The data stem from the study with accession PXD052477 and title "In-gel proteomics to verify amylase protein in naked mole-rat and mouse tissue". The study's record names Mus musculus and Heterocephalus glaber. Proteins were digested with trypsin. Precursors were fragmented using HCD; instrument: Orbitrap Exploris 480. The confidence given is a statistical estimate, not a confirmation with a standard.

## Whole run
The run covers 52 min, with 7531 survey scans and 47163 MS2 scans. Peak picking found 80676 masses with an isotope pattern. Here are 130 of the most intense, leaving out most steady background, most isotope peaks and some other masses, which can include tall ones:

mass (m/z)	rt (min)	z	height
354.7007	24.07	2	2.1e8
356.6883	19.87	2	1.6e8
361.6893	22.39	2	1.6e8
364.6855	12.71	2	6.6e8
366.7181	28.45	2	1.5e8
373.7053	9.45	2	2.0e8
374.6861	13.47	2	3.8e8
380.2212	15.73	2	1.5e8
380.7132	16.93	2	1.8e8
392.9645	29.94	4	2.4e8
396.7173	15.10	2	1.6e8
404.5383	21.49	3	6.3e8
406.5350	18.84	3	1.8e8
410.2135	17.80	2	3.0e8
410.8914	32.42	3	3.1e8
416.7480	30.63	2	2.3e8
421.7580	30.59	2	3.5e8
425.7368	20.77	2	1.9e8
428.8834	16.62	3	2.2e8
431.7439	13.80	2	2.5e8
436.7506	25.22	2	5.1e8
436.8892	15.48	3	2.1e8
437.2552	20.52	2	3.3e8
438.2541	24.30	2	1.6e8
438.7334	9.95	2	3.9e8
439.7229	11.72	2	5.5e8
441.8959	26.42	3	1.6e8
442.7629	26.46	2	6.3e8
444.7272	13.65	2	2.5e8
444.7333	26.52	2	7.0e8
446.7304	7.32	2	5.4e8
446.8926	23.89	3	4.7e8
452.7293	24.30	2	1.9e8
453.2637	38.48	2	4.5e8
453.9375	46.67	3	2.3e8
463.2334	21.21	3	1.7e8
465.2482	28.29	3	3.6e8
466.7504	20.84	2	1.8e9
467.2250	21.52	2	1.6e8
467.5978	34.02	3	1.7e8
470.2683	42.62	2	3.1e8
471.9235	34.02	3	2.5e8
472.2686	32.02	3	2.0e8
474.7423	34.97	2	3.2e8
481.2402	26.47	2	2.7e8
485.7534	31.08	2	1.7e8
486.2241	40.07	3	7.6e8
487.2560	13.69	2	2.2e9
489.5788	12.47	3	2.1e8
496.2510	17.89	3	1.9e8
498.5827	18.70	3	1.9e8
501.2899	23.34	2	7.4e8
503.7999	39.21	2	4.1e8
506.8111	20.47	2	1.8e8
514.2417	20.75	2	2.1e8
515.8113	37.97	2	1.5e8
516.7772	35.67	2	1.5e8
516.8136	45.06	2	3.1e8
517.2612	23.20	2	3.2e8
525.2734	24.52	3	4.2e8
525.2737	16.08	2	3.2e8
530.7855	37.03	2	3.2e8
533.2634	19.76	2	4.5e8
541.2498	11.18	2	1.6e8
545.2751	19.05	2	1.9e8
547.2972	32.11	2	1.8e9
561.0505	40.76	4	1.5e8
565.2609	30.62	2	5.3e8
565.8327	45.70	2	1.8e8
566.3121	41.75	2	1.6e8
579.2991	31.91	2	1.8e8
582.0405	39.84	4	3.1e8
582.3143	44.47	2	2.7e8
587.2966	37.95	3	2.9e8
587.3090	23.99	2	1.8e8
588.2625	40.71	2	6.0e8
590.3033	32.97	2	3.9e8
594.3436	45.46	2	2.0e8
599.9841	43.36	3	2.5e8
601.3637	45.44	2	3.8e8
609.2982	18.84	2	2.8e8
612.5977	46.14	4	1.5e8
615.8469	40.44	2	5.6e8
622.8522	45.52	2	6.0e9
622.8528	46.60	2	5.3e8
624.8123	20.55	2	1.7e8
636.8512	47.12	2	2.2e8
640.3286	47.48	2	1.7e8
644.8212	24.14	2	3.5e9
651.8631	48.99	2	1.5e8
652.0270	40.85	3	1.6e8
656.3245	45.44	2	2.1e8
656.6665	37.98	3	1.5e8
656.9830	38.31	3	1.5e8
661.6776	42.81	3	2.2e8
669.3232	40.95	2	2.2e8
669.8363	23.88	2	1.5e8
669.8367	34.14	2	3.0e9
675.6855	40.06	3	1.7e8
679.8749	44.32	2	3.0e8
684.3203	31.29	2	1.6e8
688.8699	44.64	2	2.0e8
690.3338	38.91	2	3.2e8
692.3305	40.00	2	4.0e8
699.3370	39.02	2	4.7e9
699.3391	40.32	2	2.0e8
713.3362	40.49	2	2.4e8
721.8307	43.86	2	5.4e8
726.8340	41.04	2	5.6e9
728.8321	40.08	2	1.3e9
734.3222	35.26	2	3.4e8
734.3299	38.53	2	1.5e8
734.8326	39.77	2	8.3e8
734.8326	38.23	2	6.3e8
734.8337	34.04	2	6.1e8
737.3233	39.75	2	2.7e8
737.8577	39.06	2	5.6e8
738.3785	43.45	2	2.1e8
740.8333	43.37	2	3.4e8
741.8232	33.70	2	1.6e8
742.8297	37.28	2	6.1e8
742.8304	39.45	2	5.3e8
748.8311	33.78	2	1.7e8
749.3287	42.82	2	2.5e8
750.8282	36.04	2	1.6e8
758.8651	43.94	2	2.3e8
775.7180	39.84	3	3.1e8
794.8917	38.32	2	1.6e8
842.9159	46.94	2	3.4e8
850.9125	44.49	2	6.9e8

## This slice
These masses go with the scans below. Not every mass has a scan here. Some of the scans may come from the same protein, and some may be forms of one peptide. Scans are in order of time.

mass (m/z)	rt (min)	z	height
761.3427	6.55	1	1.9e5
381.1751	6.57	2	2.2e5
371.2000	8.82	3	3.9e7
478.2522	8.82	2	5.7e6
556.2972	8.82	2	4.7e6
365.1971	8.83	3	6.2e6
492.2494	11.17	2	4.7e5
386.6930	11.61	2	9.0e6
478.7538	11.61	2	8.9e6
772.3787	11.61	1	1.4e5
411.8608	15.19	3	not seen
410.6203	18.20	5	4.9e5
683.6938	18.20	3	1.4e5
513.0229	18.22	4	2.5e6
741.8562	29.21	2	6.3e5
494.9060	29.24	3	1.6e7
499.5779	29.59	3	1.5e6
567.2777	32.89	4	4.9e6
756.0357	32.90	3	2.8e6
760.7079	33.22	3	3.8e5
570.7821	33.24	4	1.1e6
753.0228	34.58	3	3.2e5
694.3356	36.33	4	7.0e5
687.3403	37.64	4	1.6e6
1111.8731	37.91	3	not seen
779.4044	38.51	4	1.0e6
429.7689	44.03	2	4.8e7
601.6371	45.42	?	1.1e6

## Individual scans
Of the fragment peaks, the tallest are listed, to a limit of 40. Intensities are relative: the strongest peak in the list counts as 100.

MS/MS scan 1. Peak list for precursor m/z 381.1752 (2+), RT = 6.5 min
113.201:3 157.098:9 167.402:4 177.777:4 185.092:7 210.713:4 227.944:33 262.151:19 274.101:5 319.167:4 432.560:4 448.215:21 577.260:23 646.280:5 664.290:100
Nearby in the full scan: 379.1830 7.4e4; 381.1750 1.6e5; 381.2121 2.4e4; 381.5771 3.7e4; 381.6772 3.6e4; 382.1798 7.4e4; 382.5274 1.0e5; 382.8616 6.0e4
Peptide call: PSEGESR
Confidence: near certain
Protein: ES1 protein homolog, mitochondrial isoform X1 (CUNH21orf33, A0AAX6P2N6, Heterocephalus glaber)
Annotation: 664.29 y6; 577.26 y5; 448.22 y4; 262.15 y2; 157.10 a2; 185.09 b2; 274.10 internal SEG; 646.28 y6-18

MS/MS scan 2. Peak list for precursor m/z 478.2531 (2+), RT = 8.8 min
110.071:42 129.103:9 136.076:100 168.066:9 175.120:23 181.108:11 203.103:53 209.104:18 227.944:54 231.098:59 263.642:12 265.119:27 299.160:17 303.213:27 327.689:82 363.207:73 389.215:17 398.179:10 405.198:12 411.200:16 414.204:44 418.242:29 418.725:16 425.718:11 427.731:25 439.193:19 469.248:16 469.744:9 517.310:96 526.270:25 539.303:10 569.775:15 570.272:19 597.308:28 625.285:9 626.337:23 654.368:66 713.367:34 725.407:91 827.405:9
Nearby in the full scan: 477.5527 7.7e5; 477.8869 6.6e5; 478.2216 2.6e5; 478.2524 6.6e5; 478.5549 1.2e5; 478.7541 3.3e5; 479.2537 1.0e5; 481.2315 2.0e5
Peptide call: TEAHVDRK
Confidence: near certain
Protein: ES1 protein homolog, mitochondrial isoform X1 (CUNH21orf33, A0AAX6P2N6, Heterocephalus glaber)
Annotation: 517.31 y4; 725.41 y6; 327.69 y5^2+; 363.21 y6^2+; 654.37 y5; 231.10 b2; 203.10 a2; 110.07 Imm-H; 418.24 y3; 303.21 y2; 427.73 y7^2+; 439.19 b4; 209.10 internal AH; 469.25 precursor-18^2+; 418.73 y7-18^2+; 411.20 a4; 405.20 b7^2+; 181.11 internal AH-28; 469.74 precursor-17^2+; 129.10 y1-18

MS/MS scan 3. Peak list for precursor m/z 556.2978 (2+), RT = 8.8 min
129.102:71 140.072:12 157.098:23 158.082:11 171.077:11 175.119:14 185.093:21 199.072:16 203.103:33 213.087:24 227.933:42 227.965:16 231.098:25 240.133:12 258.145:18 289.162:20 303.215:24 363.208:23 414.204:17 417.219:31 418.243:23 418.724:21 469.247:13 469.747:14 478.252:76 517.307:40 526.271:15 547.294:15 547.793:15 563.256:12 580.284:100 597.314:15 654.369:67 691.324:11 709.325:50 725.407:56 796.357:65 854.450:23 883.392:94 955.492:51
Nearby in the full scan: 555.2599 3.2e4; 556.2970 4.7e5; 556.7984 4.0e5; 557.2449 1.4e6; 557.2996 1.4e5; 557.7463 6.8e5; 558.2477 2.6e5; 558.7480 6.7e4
Against scan 2, the neutral mass is about 156.09 Da heavier. The two peak together, so the shorter may have broken off the longer in the ion source. Shared peaks include scan 2's y2, y3, y4, y5, y6 and y6^2+.
Peptide call: GVTEAHVDRK
Confidence: near certain
Protein: ES1 protein homolog, mitochondrial isoform X1 (CUNH21orf33, A0AAX6P2N6, Heterocephalus glaber)
Annotation: 478.25 y8^2+; 129.10 a2; 654.37 y5; 725.41 y6; 955.49 y8; 517.31 y4; 303.22 y2; 363.21 y6^2+; 418.24 y3; 854.45 y7; 157.10 b2; 418.72 y7-18^2+; 258.15 b3; 547.29 precursor-18^2+; 547.79 precursor-18^2+ isotope; 469.75 y8-18^2+ isotope; 469.25 y8-18^2+; 240.13 b3-18
Likely interfering peptide: ETSSEYQNR, charge 2, m/z 557.24; its peaks: 175.12 y1; 231.10 b2; 289.16 y2; 417.22 y3; 580.28 y4; 709.33 y5; 796.36 y6; 883.39 y7

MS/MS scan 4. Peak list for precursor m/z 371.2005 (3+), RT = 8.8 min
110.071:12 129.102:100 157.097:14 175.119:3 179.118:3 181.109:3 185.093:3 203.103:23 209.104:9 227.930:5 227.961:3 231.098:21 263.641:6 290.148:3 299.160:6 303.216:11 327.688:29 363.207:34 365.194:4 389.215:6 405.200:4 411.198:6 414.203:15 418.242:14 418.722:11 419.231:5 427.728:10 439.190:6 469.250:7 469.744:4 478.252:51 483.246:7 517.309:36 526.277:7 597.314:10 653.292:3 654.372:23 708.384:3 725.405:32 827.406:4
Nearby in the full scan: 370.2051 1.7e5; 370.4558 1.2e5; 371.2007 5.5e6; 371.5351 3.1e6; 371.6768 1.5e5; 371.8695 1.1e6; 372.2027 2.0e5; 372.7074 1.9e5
Same neutral mass as scan 3, in a different charge state and at about the same time. Recurring here: that scan's b2, y2, y3, y4, y5, y6, y6^2+ and y8^2+.
Peptide call: GVTEAHVDRK
Confidence: near certain
Protein: ES1 protein homolog, mitochondrial isoform X1 (CUNH21orf33, A0AAX6P2N6, Heterocephalus glaber)
Annotation: 129.10 a2; 478.25 y8^2+; 517.31 y4; 363.21 y6^2+; 725.41 y6; 327.69 y5^2+; 203.10 internal TE-28; 654.37 y5; 231.10 internal TE; 157.10 b2; 418.24 y3; 110.07 Imm-H; 418.72 y7-18^2+; 303.22 y2; 427.73 y7^2+; 209.10 internal AH; 469.25 y8-18^2+; 483.25 b9^2+; 365.19 precursor-18^3+; 181.11 internal AH-28; 708.38 y6-17

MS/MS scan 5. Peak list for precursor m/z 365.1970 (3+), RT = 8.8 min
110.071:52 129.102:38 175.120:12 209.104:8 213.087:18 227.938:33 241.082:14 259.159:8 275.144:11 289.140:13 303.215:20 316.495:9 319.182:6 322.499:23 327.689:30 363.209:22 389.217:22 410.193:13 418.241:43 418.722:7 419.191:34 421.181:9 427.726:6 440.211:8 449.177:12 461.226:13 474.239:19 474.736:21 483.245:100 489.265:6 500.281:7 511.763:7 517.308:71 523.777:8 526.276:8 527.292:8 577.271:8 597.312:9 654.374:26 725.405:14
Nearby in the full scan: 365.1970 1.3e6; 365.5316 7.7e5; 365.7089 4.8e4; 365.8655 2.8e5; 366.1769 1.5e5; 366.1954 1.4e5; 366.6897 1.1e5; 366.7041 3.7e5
Compared with scan 4, this peptide measures about 18.01 Da lighter. Recurring here: scan 4's y2, y3, y4, y5, y5^2+, y6, y6^2+ and y7^2+. Shifted by that mass, divided by the ion's charge: scan 4's b9^2+ to 474.24.
Peptide call: GVT[Dehydrated]EAHVDRK
Confidence: toss-up
Could also be: GVTE[Dehydrated]AHVDRK (long shot)
Protein: ES1 protein homolog, mitochondrial isoform X1 (CUNH21orf33, A0AAX6P2N6, Heterocephalus glaber)
Annotation for the leading candidate: 517.31 y4; 110.07 Imm-H; 418.24 y3; 129.10 a2; 327.69 y5^2+; 654.37 y5; 363.21 y6^2+; 474.74 b9^2+ isotope; 303.22 y2; 474.24 b9^2+; 213.09 internal T[Dehydrated]E; 725.41 y6; 289.14 b6^2+; 421.18 internal T[Dehydrated]EAH; 209.10 internal AH; 577.27 b6; 259.16 y4^2+; 440.21 b5; 418.72 y7-18^2+; 500.28 y4-17; 427.73 y7^2+

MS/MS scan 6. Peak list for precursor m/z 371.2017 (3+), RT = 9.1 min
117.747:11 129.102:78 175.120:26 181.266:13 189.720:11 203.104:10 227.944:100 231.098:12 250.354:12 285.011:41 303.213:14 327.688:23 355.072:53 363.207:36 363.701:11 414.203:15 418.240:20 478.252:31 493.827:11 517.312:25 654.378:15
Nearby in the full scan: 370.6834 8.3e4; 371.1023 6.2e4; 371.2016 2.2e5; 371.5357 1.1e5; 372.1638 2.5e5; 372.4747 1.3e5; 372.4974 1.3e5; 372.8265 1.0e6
Same neutral mass as scan 3, in a different charge state and at about the same time. The peaks in common include that scan's y2, y3, y4, y5, y6^2+ and y8^2+.
Peptide call: GVTEAHVDRK
Confidence: near certain
Protein: ES1 protein homolog, mitochondrial isoform X1 (CUNH21orf33, A0AAX6P2N6, Heterocephalus glaber)
Annotation: 129.10 a2; 363.21 y6^2+; 478.25 y8^2+; 517.31 y4; 327.69 y5^2+; 418.24 y3; 654.38 y5; 303.21 y2; 231.10 internal TE; 203.10 internal TE-28

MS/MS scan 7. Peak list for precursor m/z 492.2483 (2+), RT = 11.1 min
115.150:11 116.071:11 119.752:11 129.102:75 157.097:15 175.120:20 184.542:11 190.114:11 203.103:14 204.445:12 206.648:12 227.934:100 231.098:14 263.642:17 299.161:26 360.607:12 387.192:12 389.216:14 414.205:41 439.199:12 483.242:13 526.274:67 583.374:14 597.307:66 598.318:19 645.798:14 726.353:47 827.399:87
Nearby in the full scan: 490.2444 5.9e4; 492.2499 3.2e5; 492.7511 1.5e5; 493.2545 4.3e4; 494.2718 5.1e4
Compared with scan 4, the neutral mass is about 128.10 Da lighter. The peaks in common include scan 4's b2. Shifted by that mass, divided by the ion's charge: that scan's y2 to 175.12 (y1 here), y4 to 389.22 (y3 here), y5 to 526.27 (y4 here), y5^2+ to 263.64 (y4^2+ here), y6 to 597.31 (y5 here).
Peptide call: GVTEAHVDR
Confidence: near certain
Protein: ES1 protein homolog, mitochondrial isoform X1 (CUNH21orf33, A0AAX6P2N6, Heterocephalus glaber)
Annotation: 827.40 y7; 129.10 a2; 526.27 y4; 597.31 y5; 726.35 y6; 414.21 y7^2+; 299.16 y5^2+; 175.12 y1; 263.64 y4^2+; 157.10 b2; 231.10 internal TE; 203.10 internal TE-28; 389.22 y3; 483.24 precursor-18^2+; 387.19 b4

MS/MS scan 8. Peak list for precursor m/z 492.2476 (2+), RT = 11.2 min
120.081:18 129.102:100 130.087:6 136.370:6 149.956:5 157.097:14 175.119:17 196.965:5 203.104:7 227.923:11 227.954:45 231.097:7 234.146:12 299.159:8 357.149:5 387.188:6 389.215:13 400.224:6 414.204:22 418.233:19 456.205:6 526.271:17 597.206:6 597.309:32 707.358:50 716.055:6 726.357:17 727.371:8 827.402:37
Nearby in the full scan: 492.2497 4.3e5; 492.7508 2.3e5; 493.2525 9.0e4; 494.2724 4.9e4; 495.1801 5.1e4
Same precursor as scan 7 and at about the same time. Recurring here: that scan's y1, y3, y4, y5, y5^2+, y6, y7 and y7^2+.
Peptide call: GVTEAHVDR
Confidence: near certain
Protein: ES1 protein homolog, mitochondrial isoform X1 (CUNH21orf33, A0AAX6P2N6, Heterocephalus glaber)
Annotation: 129.10 a2; 827.40 y7; 597.31 y5; 414.20 y7^2+; 526.27 y4; 175.12 y1; 726.36 y6; 157.10 b2; 389.22 y3; 299.16 y5^2+; 203.10 internal TE-28; 231.10 internal TE; 387.19 b4

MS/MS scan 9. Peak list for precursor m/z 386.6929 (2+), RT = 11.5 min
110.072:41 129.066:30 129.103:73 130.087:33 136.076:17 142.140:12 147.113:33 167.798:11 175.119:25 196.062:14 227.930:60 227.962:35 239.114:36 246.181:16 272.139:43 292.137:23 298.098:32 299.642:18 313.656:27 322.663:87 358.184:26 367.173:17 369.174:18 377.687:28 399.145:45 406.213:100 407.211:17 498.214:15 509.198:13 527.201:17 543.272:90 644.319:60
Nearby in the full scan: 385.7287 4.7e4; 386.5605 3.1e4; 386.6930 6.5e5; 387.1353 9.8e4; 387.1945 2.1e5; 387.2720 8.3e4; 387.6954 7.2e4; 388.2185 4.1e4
Peptide call: GATHC[Carbamidomethyl]VK
Confidence: near certain
Protein: ES1 protein homolog, mitochondrial isoform X1 (CUNH21orf33, A0AAX6P2N6, Heterocephalus glaber)
Annotation: 406.21 y3; 543.27 y4; 322.66 y5^2+; 129.10 y1-18; 644.32 y5; 399.15 internal THC[Carbamidomethyl]; 272.14 y4^2+; 110.07 Imm-H; 239.11 internal TH; 130.09 y1-17; 147.11 y1; 298.10 internal HC[Carbamidomethyl]; 129.07 b2; 377.69 precursor-18^2+; 313.66 y5-18^2+; 358.18 y6^2+; 527.20 b5; 367.17 b4; 246.18 y2; 498.21 internal THC[Carbamidomethyl]V; 509.20 b5-18

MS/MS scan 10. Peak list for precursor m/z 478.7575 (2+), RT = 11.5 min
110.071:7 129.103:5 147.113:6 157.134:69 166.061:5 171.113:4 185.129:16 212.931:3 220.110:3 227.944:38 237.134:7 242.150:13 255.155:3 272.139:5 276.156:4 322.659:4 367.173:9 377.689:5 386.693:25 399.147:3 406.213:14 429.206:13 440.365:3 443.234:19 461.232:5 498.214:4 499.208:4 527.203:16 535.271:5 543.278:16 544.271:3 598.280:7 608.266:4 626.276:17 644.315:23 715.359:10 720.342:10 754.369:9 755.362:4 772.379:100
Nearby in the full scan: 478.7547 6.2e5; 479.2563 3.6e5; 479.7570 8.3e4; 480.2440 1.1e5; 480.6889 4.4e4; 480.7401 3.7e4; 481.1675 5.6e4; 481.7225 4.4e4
Against scan 9, this peptide measures about 184.13 Da heavier. The two peak together, so the shorter may have broken off the longer in the ion source. Recurring here: that scan's y1, y3, y4, y4^2+, y5 and y5^2+.
Peptide call: ALGATHC[Carbamidomethyl]VK
Confidence: very likely
Protein: ES1 protein homolog, mitochondrial isoform X1 (CUNH21orf33, A0AAX6P2N6, Heterocephalus glaber)
Annotation: 772.38 y7; 157.13 a2; 386.69 y7^2+; 644.32 y5; 443.23 y8^2+; 543.28 y4; 185.13 b2; 406.21 y3; 242.15 b3; 715.36 y6; 754.37 y7-18; 367.17 internal GATH; 110.07 Imm-H; 147.11 y1; 129.10 y1-18; 272.14 y4^2+; 377.69 y7-18^2+; 322.66 y5^2+; 171.11 internal LG; 498.21 internal THC[Carbamidomethyl]V; 755.36 y7-17; 399.15 internal THC[Carbamidomethyl]

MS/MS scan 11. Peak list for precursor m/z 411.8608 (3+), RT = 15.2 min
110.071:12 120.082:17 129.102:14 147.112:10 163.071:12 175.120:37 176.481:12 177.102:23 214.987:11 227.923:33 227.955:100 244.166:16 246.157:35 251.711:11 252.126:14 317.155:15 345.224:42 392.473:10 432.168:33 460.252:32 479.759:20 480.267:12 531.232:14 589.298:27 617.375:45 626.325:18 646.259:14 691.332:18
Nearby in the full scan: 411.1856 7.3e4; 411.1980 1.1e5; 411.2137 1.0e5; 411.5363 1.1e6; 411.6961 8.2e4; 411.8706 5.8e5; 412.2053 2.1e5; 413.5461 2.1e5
Peptide call: DC[Carbamidomethyl]RVNEDVAR
Confidence: near certain
Protein: ES1 protein homolog, mitochondrial isoform X1 (CUNH21orf33, A0AAX6P2N6, Heterocephalus glaber)
Annotation: 345.22 y3; 175.12 y1; 246.16 y2; 432.17 b3; 460.25 y4; 589.30 y5; 479.76 y8^2+; 531.23 b4

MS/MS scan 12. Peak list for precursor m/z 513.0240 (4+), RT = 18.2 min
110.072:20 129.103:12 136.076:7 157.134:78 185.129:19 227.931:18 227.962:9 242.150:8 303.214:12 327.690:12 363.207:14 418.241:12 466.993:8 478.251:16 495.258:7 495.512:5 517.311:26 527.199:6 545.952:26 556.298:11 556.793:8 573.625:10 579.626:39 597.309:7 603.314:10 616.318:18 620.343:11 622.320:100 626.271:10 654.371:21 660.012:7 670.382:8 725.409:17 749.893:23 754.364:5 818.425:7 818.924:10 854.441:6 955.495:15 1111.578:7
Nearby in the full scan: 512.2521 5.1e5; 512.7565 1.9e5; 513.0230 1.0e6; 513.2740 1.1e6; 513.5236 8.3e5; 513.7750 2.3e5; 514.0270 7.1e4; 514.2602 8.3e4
Relative to scan 6, the neutral mass is about 937.48 Da heavier. The peaks in common include scan 6's y2, y3, y4, y5, y5^2+, y6^2+ and y8^2+.
Peptide call: ALGATHC[Carbamidomethyl]VKGVTEAHVDRK
Confidence: near certain
Protein: ES1 protein homolog, mitochondrial isoform X1 (CUNH21orf33, A0AAX6P2N6, Heterocephalus glaber)
Annotation: 622.32 y17^3+; 157.13 a2; 545.95 y14^3+; 517.31 y4; 749.89 y13^2+; 654.37 y5; 110.07 Imm-H; 185.13 b2; 725.41 y6; 478.25 y8^2+; 955.50 y8; 363.21 y6^2+; 303.21 y2; 327.69 y5^2+; 129.10 y1-18; 418.24 y3; 556.30 y10^2+; 620.34 y11^2+; 818.92 y14^2+ isotope; 603.31 y16^3+; 466.99 y17^4+; 242.15 b3; 1111.58 y10; 818.43 y14^2+; 660.01 y18^3+; 854.44 y7

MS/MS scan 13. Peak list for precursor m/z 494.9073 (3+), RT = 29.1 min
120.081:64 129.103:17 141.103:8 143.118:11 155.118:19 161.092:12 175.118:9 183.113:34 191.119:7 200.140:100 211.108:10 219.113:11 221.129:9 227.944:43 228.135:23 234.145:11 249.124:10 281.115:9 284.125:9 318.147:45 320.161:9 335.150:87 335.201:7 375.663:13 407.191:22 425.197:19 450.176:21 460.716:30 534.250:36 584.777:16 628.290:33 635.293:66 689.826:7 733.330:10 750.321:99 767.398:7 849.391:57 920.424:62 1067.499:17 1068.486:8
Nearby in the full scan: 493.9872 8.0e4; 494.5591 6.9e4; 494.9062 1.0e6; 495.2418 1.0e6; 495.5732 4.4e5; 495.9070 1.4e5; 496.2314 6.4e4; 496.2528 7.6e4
Peptide call: NLSTFAVDGKDC[Carbamidomethyl]R
Confidence: near certain
Protein: ES1 protein homolog, mitochondrial isoform X1 (CUNH21orf33, A0AAX6P2N6, Heterocephalus glaber)
Annotation: 200.14 a2; 750.32 y6; 335.15 y2; 635.29 y5; 120.08 Imm-F; 920.42 y8; 849.39 y7; 318.15 y5^2+; 534.25 y9^2+; 628.29 y11^2+; 460.72 y8^2+; 228.14 b2; 407.19 internal STFA; 450.18 y3; 425.20 y7^2+; 1067.50 y9; 584.78 y10^2+; 375.66 y6^2+; 219.11 internal FA; 249.12 internal TF; 211.11 b2-17; 221.13 internal TF-28; 320.16 internal TFA; 175.12 y1; 191.12 internal FA-28

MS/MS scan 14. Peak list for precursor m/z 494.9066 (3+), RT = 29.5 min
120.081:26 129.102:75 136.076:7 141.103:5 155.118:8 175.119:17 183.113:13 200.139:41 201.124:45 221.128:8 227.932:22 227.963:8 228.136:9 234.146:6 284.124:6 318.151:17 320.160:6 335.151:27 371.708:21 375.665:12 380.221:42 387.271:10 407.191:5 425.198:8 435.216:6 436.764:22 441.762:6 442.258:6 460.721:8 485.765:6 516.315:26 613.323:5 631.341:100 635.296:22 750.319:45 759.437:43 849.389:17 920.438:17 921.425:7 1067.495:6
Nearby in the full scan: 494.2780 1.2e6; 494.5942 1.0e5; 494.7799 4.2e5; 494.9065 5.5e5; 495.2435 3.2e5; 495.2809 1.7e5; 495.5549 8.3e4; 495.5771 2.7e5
The same precursor as scan 13 and at about the same time. The peaks in common include that scan's y5^2+, y6, y6^2+, y7, y7^2+, y8, y8^2+ and y9.
Peptide call: NLSTFAVDGKDC[Carbamidomethyl]R
Confidence: near certain
Protein: ES1 protein homolog, mitochondrial isoform X1 (CUNH21orf33, A0AAX6P2N6, Heterocephalus glaber)
Annotation: 750.32 y6; 200.14 a2; 335.15 y2; 120.08 Imm-F; 635.30 y5; 849.39 y7; 920.44 y8; 318.15 y5^2+; 175.12 y1; 375.67 y6^2+; 228.14 b2; 425.20 y7^2+; 460.72 y8^2+; 320.16 internal TFA; 1067.50 y9; 407.19 internal STFA

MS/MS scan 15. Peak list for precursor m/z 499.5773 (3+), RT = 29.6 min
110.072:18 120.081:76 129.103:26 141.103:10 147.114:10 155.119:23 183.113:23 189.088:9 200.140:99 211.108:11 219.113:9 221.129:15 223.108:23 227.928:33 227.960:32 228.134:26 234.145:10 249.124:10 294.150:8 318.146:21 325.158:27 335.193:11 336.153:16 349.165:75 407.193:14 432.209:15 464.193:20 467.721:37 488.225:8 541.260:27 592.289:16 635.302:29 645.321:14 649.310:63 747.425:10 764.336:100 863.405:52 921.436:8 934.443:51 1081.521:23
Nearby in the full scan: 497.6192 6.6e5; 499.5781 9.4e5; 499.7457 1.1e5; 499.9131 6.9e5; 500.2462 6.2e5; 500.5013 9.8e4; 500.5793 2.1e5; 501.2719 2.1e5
Relative to scan 13, the neutral mass is about 14.01 Da heavier. The peaks in common include scan 13's b2. Moved by the same mass, divided by the ion's charge: scan 13's y2 to 349.17, y3 to 464.19, y5 to 649.31, y5^2+ to 325.16, y6 to 764.34.
Peptide call: NLSTFAVDGKDC[Propionamide]R
Confidence: likely
Protein: ES1 protein homolog, mitochondrial isoform X1 (CUNH21orf33, A0AAX6P2N6, Heterocephalus glaber), if the peptide is right
Annotation: 764.34 y6; 200.14 a2; 120.08 Imm-F; 349.17 y2; 649.31 y5; 863.41 y7; 934.44 y8; 467.72 y8^2+; 635.30 y11^2+; 541.26 y9^2+; 325.16 y5^2+; 228.13 b2; 1081.52 y9; 464.19 y3; 592.29 y4; 221.13 internal TF-28; 432.21 y7^2+; 407.19 internal STFA; 211.11 b2-17; 249.12 internal TF; 189.09 internal ST; 219.11 internal FA

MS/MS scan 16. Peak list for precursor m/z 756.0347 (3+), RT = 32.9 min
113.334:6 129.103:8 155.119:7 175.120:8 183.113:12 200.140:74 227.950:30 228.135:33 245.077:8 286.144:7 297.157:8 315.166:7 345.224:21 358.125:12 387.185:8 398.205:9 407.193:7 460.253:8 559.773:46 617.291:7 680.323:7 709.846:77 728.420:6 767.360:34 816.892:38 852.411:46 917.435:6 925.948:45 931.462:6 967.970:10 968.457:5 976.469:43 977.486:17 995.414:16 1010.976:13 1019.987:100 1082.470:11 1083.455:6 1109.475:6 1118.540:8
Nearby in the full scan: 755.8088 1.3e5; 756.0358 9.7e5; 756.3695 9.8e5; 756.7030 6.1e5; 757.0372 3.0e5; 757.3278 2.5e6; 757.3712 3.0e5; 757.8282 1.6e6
Relative to scan 13, this peptide measures about 783.38 Da heavier. The peaks in common include that scan's b2 and y1. Moved by the same mass, divided by the ion's charge: scan 13's y2 to 1118.54 (y9 here), y5^2+ to 709.85 (y12^2+ here), y6^2+ to 767.36 (y13^2+ here), y7^2+ to 816.89 (y14^2+ here), y8^2+ to 852.41 (y15^2+ here).
Peptide call: NLSTFAVDGKDC[Carbamidomethyl]RVNEDVAR
Confidence: near certain
Protein: ES1 protein homolog, mitochondrial isoform X1 (CUNH21orf33, A0AAX6P2N6, Heterocephalus glaber)
Annotation: 1019.99 y18^2+; 709.85 y12^2+; 200.14 a2; 559.77 y9^2+; 852.41 y15^2+; 925.95 y16^2+; 976.47 y17^2+; 816.89 y14^2+; 767.36 y13^2+; 228.14 b2; 345.22 y3; 1010.98 b18^2+; 398.21 b4-18; 175.12 y1; 1118.54 y9; 460.25 y4; 297.16 b3-18; 245.08 internal ED; 315.17 b3; 286.14 y5-18^2+; 680.32 y18^3+; 617.29 y10^2+; 407.19 internal STFA; 917.44 y16-17^2+

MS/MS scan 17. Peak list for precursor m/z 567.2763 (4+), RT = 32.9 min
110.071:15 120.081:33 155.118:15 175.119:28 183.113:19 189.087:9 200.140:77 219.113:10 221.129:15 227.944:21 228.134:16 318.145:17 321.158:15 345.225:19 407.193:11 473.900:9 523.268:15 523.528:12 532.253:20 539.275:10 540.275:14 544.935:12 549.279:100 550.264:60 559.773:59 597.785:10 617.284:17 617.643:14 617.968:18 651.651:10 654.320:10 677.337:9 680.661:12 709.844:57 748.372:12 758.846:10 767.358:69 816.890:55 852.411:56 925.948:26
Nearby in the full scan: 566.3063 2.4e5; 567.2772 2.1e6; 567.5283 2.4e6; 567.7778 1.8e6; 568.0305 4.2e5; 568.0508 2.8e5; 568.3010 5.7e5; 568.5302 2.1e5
Same neutral mass as scan 16, in a different charge state and at about the same time. Recurring here: that scan's y3, y9^2+, y10^2+, y12^2+, y13^2+, y14^2+, y15^2+ and y16^2+.
Peptide call: NLSTFAVDGKDC[Carbamidomethyl]RVNEDVAR
Confidence: near certain
Protein: ES1 protein homolog, mitochondrial isoform X1 (CUNH21orf33, A0AAX6P2N6, Heterocephalus glaber)
Annotation: 200.14 a2; 767.36 y13^2+; 559.77 y9^2+; 709.84 y12^2+; 852.41 y15^2+; 816.89 y14^2+; 120.08 Imm-F; 175.12 y1; 925.95 y16^2+; 345.23 y3; 617.28 y10^2+; 228.13 b2; 544.94 y14^3+; 407.19 internal STFA; 219.11 internal FA; 758.85 y13-17^2+; 189.09 internal ST

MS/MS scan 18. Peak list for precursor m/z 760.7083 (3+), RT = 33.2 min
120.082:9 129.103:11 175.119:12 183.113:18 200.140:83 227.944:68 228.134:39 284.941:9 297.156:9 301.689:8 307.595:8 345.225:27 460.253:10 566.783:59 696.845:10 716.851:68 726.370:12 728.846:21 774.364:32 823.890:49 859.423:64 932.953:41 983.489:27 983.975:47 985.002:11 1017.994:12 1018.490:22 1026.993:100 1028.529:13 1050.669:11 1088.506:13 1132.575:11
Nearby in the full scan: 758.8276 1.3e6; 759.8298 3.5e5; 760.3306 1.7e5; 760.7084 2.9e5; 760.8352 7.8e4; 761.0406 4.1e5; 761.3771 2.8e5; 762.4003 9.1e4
Against scan 16, this peptide measures about 14.02 Da heavier. Recurring here: that scan's b2, y1, y3 and y4. Moved by the same mass, divided by the ion's charge: that scan's b18^2+ to 1017.99, y9^2+ to 566.78, y12^2+ to 716.85, y13^2+ to 774.36, y14^2+ to 823.89.
Peptide call: NLSTFAVDGKDC[Carbamidomethyl]R[Methyl]VNEDVAR
Confidence: toss-up
Could also be: NLSTFAVDGKDC[Carbamidomethyl]RVNE[Methyl]DVAR (long shot)
Protein: ES1 protein homolog, mitochondrial isoform X1 (CUNH21orf33, A0AAX6P2N6, Heterocephalus glaber), if the peptide is right
Annotation for the leading candidate: 1026.99 y18^2+; 200.14 a2; 716.85 y12^2+; 859.42 y15^2+; 566.78 y9^2+; 823.89 y14^2+; 932.95 y16^2+; 228.13 b2; 774.36 y13^2+; 983.49 y17^2+; 345.23 y3; 1018.49 y18-17^2+; 1017.99 b18^2+; 175.12 y1; 460.25 y4; 120.08 Imm-F; 297.16 b3-18

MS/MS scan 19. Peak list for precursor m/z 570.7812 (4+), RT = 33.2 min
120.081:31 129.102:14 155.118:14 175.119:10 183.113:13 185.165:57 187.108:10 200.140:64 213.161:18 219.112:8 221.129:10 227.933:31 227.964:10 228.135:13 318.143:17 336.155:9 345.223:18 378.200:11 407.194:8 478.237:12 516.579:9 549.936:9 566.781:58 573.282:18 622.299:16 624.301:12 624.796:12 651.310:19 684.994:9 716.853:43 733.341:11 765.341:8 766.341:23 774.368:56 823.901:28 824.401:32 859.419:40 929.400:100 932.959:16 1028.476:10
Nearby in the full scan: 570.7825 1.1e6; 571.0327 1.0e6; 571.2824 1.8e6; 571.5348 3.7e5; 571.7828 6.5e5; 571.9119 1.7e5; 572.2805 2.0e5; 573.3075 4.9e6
Against scan 16, the neutral mass is about 14.01 Da heavier. Shared peaks include scan 16's b2, y1 and y3. Shifted by that mass, divided by the ion's charge: that scan's y9^2+ to 566.78, y10^2+ to 624.30, y12^2+ to 716.85, y13^2+ to 774.37, y14^2+ to 823.90.
Peptide call: NLSTFAVDGKDC[Propionamide]RVNEDVAR
Confidence: likely
Protein: ES1 protein homolog, mitochondrial isoform X1 (CUNH21orf33, A0AAX6P2N6, Heterocephalus glaber), if the peptide is right
Annotation: 200.14 a2; 566.78 y9^2+; 774.37 y13^2+; 716.85 y12^2+; 859.42 y15^2+; 824.40 y14^2+ isotope; 120.08 Imm-F; 823.90 y14^2+; 573.28 y15^3+; 345.22 y3; 318.14 internal STF-18; 622.30 y16^3+; 932.96 y16^2+; 228.14 b2; 478.24 y12^3+; 624.30 y10^2+; 175.12 y1; 336.16 internal STF; 684.99 y18^3+; 516.58 y13^3+; 407.19 internal STFA; 219.11 internal FA

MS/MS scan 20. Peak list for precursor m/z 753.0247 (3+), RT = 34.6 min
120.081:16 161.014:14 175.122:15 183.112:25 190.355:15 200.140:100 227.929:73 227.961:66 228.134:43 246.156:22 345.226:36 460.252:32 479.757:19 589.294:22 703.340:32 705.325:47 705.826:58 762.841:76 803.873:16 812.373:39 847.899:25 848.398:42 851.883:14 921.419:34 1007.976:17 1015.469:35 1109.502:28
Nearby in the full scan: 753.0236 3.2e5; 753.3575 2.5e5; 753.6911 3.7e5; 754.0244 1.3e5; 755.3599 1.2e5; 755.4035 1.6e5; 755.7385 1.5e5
Against scan 17, the neutral mass is about 9.02 Da lighter. The peaks in common include scan 17's b2, y1 and y3. Moved by the same mass, divided by the ion's charge: that scan's y12^2+ to 705.33, y13^2+ to 762.84, y14^2+ to 812.37, y15^2+ to 847.90, y16^2+ to 921.42.
Peptide call: NLSTFAVDGKDC[Trioxidation]RVNEDVAR
Confidence: very likely
Protein: ES1 protein homolog, mitochondrial isoform X1 (CUNH21orf33, A0AAX6P2N6, Heterocephalus glaber)
Annotation: 200.14 a2; 762.84 y13^2+; 705.83 y12^2+ isotope; 705.33 y12^2+; 228.13 b2; 848.40 y15^2+ isotope; 812.37 y14^2+; 345.23 y3; 1015.47 y18^2+; 921.42 y16^2+; 703.34 y6; 460.25 y4; 1109.50 y9; 847.90 y15^2+; 246.16 y2; 589.29 y5; 479.76 y8^2+; 120.08 Imm-F; 175.12 y1

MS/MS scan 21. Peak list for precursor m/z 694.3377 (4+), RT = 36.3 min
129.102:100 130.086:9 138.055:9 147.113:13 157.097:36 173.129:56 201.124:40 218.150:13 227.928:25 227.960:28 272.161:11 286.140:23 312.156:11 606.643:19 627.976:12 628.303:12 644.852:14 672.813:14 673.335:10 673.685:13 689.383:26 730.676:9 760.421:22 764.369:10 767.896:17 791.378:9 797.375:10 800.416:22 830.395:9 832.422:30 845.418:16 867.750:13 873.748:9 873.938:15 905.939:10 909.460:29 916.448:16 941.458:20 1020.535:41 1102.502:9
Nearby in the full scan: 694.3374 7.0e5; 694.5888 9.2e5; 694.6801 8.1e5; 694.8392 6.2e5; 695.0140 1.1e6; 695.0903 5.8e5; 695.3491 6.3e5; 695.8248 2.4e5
Peptide call: GVEVTVGHEQEEGGKW[Dioxidation]PYAGTAEAIK
Confidence: long shot
Protein: ES1 protein homolog, mitochondrial isoform X1 (CUNH21orf33, A0AAX6P2N6, Heterocephalus glaber), if the peptide is right
Annotation: 129.10 a2; 1020.54 y10; 157.10 b2; 689.38 y7; 286.14 b3; 760.42 y8; 147.11 y1; 797.38 y22^3+; 830.40 y23^3+; 730.68 y20^3+; 130.09 y1-17

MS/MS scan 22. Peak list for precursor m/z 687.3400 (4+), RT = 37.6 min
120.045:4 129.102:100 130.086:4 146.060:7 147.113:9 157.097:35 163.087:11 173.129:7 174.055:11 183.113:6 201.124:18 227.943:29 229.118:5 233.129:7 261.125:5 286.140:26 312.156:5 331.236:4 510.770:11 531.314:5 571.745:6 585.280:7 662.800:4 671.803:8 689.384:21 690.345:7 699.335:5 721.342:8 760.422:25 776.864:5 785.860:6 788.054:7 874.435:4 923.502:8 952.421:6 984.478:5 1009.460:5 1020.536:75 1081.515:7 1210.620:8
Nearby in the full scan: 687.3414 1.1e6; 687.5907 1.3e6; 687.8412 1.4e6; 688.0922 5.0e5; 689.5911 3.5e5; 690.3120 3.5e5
Peptide call: GVEVTVGHEQEEGGKW[Trp->Kynurenin]PYAGTAEAIK
Confidence: long shot
Protein: ES1 protein homolog, mitochondrial isoform X1 (CUNH21orf33, A0AAX6P2N6, Heterocephalus glaber), if the peptide is right
Annotation: 129.10 a2; 1020.54 y10; 157.10 b2; 286.14 b3; 760.42 y8; 689.38 y7; 201.12 internal VT; 510.77 y10^2+; 147.11 y1; 1210.62 y11; 721.34 y20^3+; 1081.52 y20^2+; 788.05 y22^3+; 233.13 internal PY-28; 173.13 internal VT-28; 183.11 internal VT-18; 229.12 internal VE; 984.48 y18^2+; 261.13 internal PY; 531.31 y5; 130.09 y1-17; 331.24 y3

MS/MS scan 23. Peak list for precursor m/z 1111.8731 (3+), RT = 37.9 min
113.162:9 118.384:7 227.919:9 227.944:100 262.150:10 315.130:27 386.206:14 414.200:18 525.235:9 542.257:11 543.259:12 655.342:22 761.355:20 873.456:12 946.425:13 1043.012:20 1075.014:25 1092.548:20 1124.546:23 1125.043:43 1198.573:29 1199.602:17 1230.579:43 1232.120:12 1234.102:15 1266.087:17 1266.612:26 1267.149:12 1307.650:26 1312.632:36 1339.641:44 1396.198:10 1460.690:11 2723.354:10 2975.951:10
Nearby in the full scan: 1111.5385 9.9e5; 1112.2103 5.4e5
Peptide call: GGAEVQIFAPDVPQM[Oxidation]HVIDHTKGQPSEGESR with an M+1 precursor
Confidence: very likely
Protein: ES1 protein homolog, mitochondrial isoform X1 (CUNH21orf33, A0AAX6P2N6, Heterocephalus glaber)
Annotation: 1339.64 y24^2+; 1230.58 y22^2+; 1125.04 y20^2+ isotope; 1312.63 y12; 315.13 b4; 1075.01 y19^2+; 1124.55 y20^2+; 655.34 b7; 1043.01 y19-64^2+; 761.36 y7; 1092.55 y20-64^2+; 414.20 b5; 1266.09 y23^2+; 1234.10 y23-64^2+; 386.21 a5; 946.43 y9; 873.46 b9; 543.26 b6 isotope; 542.26 b6; 262.15 y2; 1396.20 y25^2+; 525.24 b6-17

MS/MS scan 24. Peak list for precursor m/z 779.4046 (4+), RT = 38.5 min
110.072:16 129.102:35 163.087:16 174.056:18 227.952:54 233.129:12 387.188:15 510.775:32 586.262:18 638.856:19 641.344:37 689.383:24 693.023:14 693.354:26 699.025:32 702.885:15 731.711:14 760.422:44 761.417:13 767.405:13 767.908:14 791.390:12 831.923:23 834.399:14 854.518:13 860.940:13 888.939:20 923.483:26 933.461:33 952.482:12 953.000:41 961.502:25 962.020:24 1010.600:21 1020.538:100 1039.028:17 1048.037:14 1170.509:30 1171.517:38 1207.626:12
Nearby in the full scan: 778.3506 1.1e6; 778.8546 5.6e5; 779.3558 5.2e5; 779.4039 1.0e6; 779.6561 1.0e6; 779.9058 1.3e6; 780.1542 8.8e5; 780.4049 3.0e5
Peptide call: VLRGVEVTVGHEQEEGGKW[Trp->Kynurenin]PYAGTAEAIK
Confidence: toss-up
Protein: ES1 protein homolog, mitochondrial isoform X1 (CUNH21orf33, A0AAX6P2N6, Heterocephalus glaber), if the peptide is right
Annotation: 1020.54 y10; 760.42 y8; 953.00 b18^2+; 129.10 y1-18; 699.03 b19^3+; 510.78 y10^2+; 923.48 y9; 689.38 y7; 831.92 b15^2+; 1010.60 b10; 888.94 b17^2+; 638.86 b12^2+; 1039.03 b19-18^2+; 110.07 Imm-H; 702.89 b13^2+; 767.91 b14^2+ isotope; 1048.04 b19^2+; 767.41 b14^2+; 854.52 b8; 952.48 b27^3+

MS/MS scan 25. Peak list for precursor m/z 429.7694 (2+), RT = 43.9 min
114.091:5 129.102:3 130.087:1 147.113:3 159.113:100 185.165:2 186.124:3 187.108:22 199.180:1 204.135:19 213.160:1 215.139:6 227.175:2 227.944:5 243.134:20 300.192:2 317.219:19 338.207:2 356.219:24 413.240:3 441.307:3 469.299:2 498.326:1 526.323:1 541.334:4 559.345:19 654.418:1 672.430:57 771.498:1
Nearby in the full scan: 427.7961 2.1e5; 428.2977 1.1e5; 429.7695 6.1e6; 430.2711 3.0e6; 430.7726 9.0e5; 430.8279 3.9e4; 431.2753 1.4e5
Peptide call: SVLELLGK
Confidence: near certain
Protein: ES1 protein homolog, mitochondrial isoform X1 (CUNH21orf33, A0AAX6P2N6, Heterocephalus glaber)
Annotation: 159.11 a2; 672.43 y6; 356.22 internal LEL; 187.11 b2; 243.13 internal LE; 317.22 y3; 204.14 y2; 559.35 y5; 215.14 internal LE-28; 541.33 y5-18; 129.10 y1-18; 413.24 internal ELLG; 186.12 y2-18; 147.11 y1; 469.30 internal LELL; 300.19 b3; 227.18 internal LL; 338.21 internal LEL-18; 185.17 internal VL-28; 213.16 internal VL; 771.50 y7; 199.18 internal LL-28; 130.09 y1-17; 654.42 y6-18

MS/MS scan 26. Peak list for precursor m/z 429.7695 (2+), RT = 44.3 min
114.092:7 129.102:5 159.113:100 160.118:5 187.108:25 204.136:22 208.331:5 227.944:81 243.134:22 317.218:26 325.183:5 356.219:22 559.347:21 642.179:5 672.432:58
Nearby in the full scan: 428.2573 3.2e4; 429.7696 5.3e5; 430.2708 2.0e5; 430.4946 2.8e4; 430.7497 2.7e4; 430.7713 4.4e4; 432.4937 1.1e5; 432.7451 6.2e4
Same precursor as scan 25 and at about the same time. Shared peaks include scan 25's b2, y2, y3, y5 and y6.
Peptide call: SVLELLGK
Confidence: near certain
Protein: ES1 protein homolog, mitochondrial isoform X1 (CUNH21orf33, A0AAX6P2N6, Heterocephalus glaber)
Annotation: 159.11 a2; 672.43 y6; 317.22 y3; 187.11 b2; 204.14 y2; 356.22 internal LEL; 243.13 internal LE; 559.35 y5; 129.10 y1-18; 160.12 a2 isotope

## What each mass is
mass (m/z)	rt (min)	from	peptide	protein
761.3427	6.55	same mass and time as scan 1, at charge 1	PSEGESR	CUNH21orf33
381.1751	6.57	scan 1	PSEGESR	CUNH21orf33
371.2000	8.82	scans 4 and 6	GVTEAHVDRK	CUNH21orf33
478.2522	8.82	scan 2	TEAHVDRK	CUNH21orf33
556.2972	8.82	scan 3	GVTEAHVDRK	CUNH21orf33
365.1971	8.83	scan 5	GVT[Dehydrated]EAHVDRK (site uncertain)	CUNH21orf33
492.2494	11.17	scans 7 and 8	GVTEAHVDR	CUNH21orf33
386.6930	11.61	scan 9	GATHC[Carbamidomethyl]VK	CUNH21orf33
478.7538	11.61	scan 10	ALGATHC[Carbamidomethyl]VK	CUNH21orf33
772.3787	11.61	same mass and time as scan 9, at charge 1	GATHC[Carbamidomethyl]VK	CUNH21orf33
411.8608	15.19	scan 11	DC[Carbamidomethyl]RVNEDVAR	CUNH21orf33
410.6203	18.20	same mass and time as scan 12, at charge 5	ALGATHC[Carbamidomethyl]VKGVTEAHVDRK	CUNH21orf33
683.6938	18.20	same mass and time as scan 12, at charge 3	ALGATHC[Carbamidomethyl]VKGVTEAHVDRK	CUNH21orf33
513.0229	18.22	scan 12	ALGATHC[Carbamidomethyl]VKGVTEAHVDRK	CUNH21orf33
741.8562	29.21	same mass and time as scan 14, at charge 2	NLSTFAVDGKDC[Carbamidomethyl]R	CUNH21orf33
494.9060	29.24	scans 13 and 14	NLSTFAVDGKDC[Carbamidomethyl]R	CUNH21orf33
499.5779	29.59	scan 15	NLSTFAVDGKDC[Propionamide]R (uncertain)	CUNH21orf33, if the peptide is right
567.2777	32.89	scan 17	NLSTFAVDGKDC[Carbamidomethyl]RVNEDVAR	CUNH21orf33
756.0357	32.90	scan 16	NLSTFAVDGKDC[Carbamidomethyl]RVNEDVAR	CUNH21orf33
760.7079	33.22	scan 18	NLSTFAVDGKDC[Carbamidomethyl]R[Methyl]VNEDVAR (uncertain)	CUNH21orf33, if the peptide is right
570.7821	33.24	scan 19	NLSTFAVDGKDC[Propionamide]RVNEDVAR (uncertain)	CUNH21orf33, if the peptide is right
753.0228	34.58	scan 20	NLSTFAVDGKDC[Trioxidation]RVNEDVAR	CUNH21orf33
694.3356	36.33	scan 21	GVEVTVGHEQEEGGKW[Dioxidation]PYAGTAEAIK (only a guess)	CUNH21orf33, if the peptide is right
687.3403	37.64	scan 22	GVEVTVGHEQEEGGKW[Trp->Kynurenin]PYAGTAEAIK (only a guess)	CUNH21orf33, if the peptide is right
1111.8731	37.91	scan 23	GGAEVQIFAPDVPQM[Oxidation]HVIDHTKGQPSEGESR with an M+1 precursor	CUNH21orf33
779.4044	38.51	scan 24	VLRGVEVTVGHEQEEGGKW[Trp->Kynurenin]PYAGTAEAIK (only a guess)	CUNH21orf33, if the peptide is right
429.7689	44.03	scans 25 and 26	SVLELLGK	CUNH21orf33
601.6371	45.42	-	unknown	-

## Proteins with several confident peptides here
- Scans 1, 2, 3, 4, 5, 6, 7, 8, 9, 10, 11, 12, 13, 14, 16, 17, 20, 23, 25 and 26: 12 peptides of ES1 protein homolog, mitochondrial isoform X1 (CUNH21orf33, A0AAX6P2N6, Heterocephalus glaber). These scans cover residues 78-108, 147-166, 220-238 and 266-273 of its 273 residues. Scans 15, 18, 19, 21, 22 and 24 may belong here too.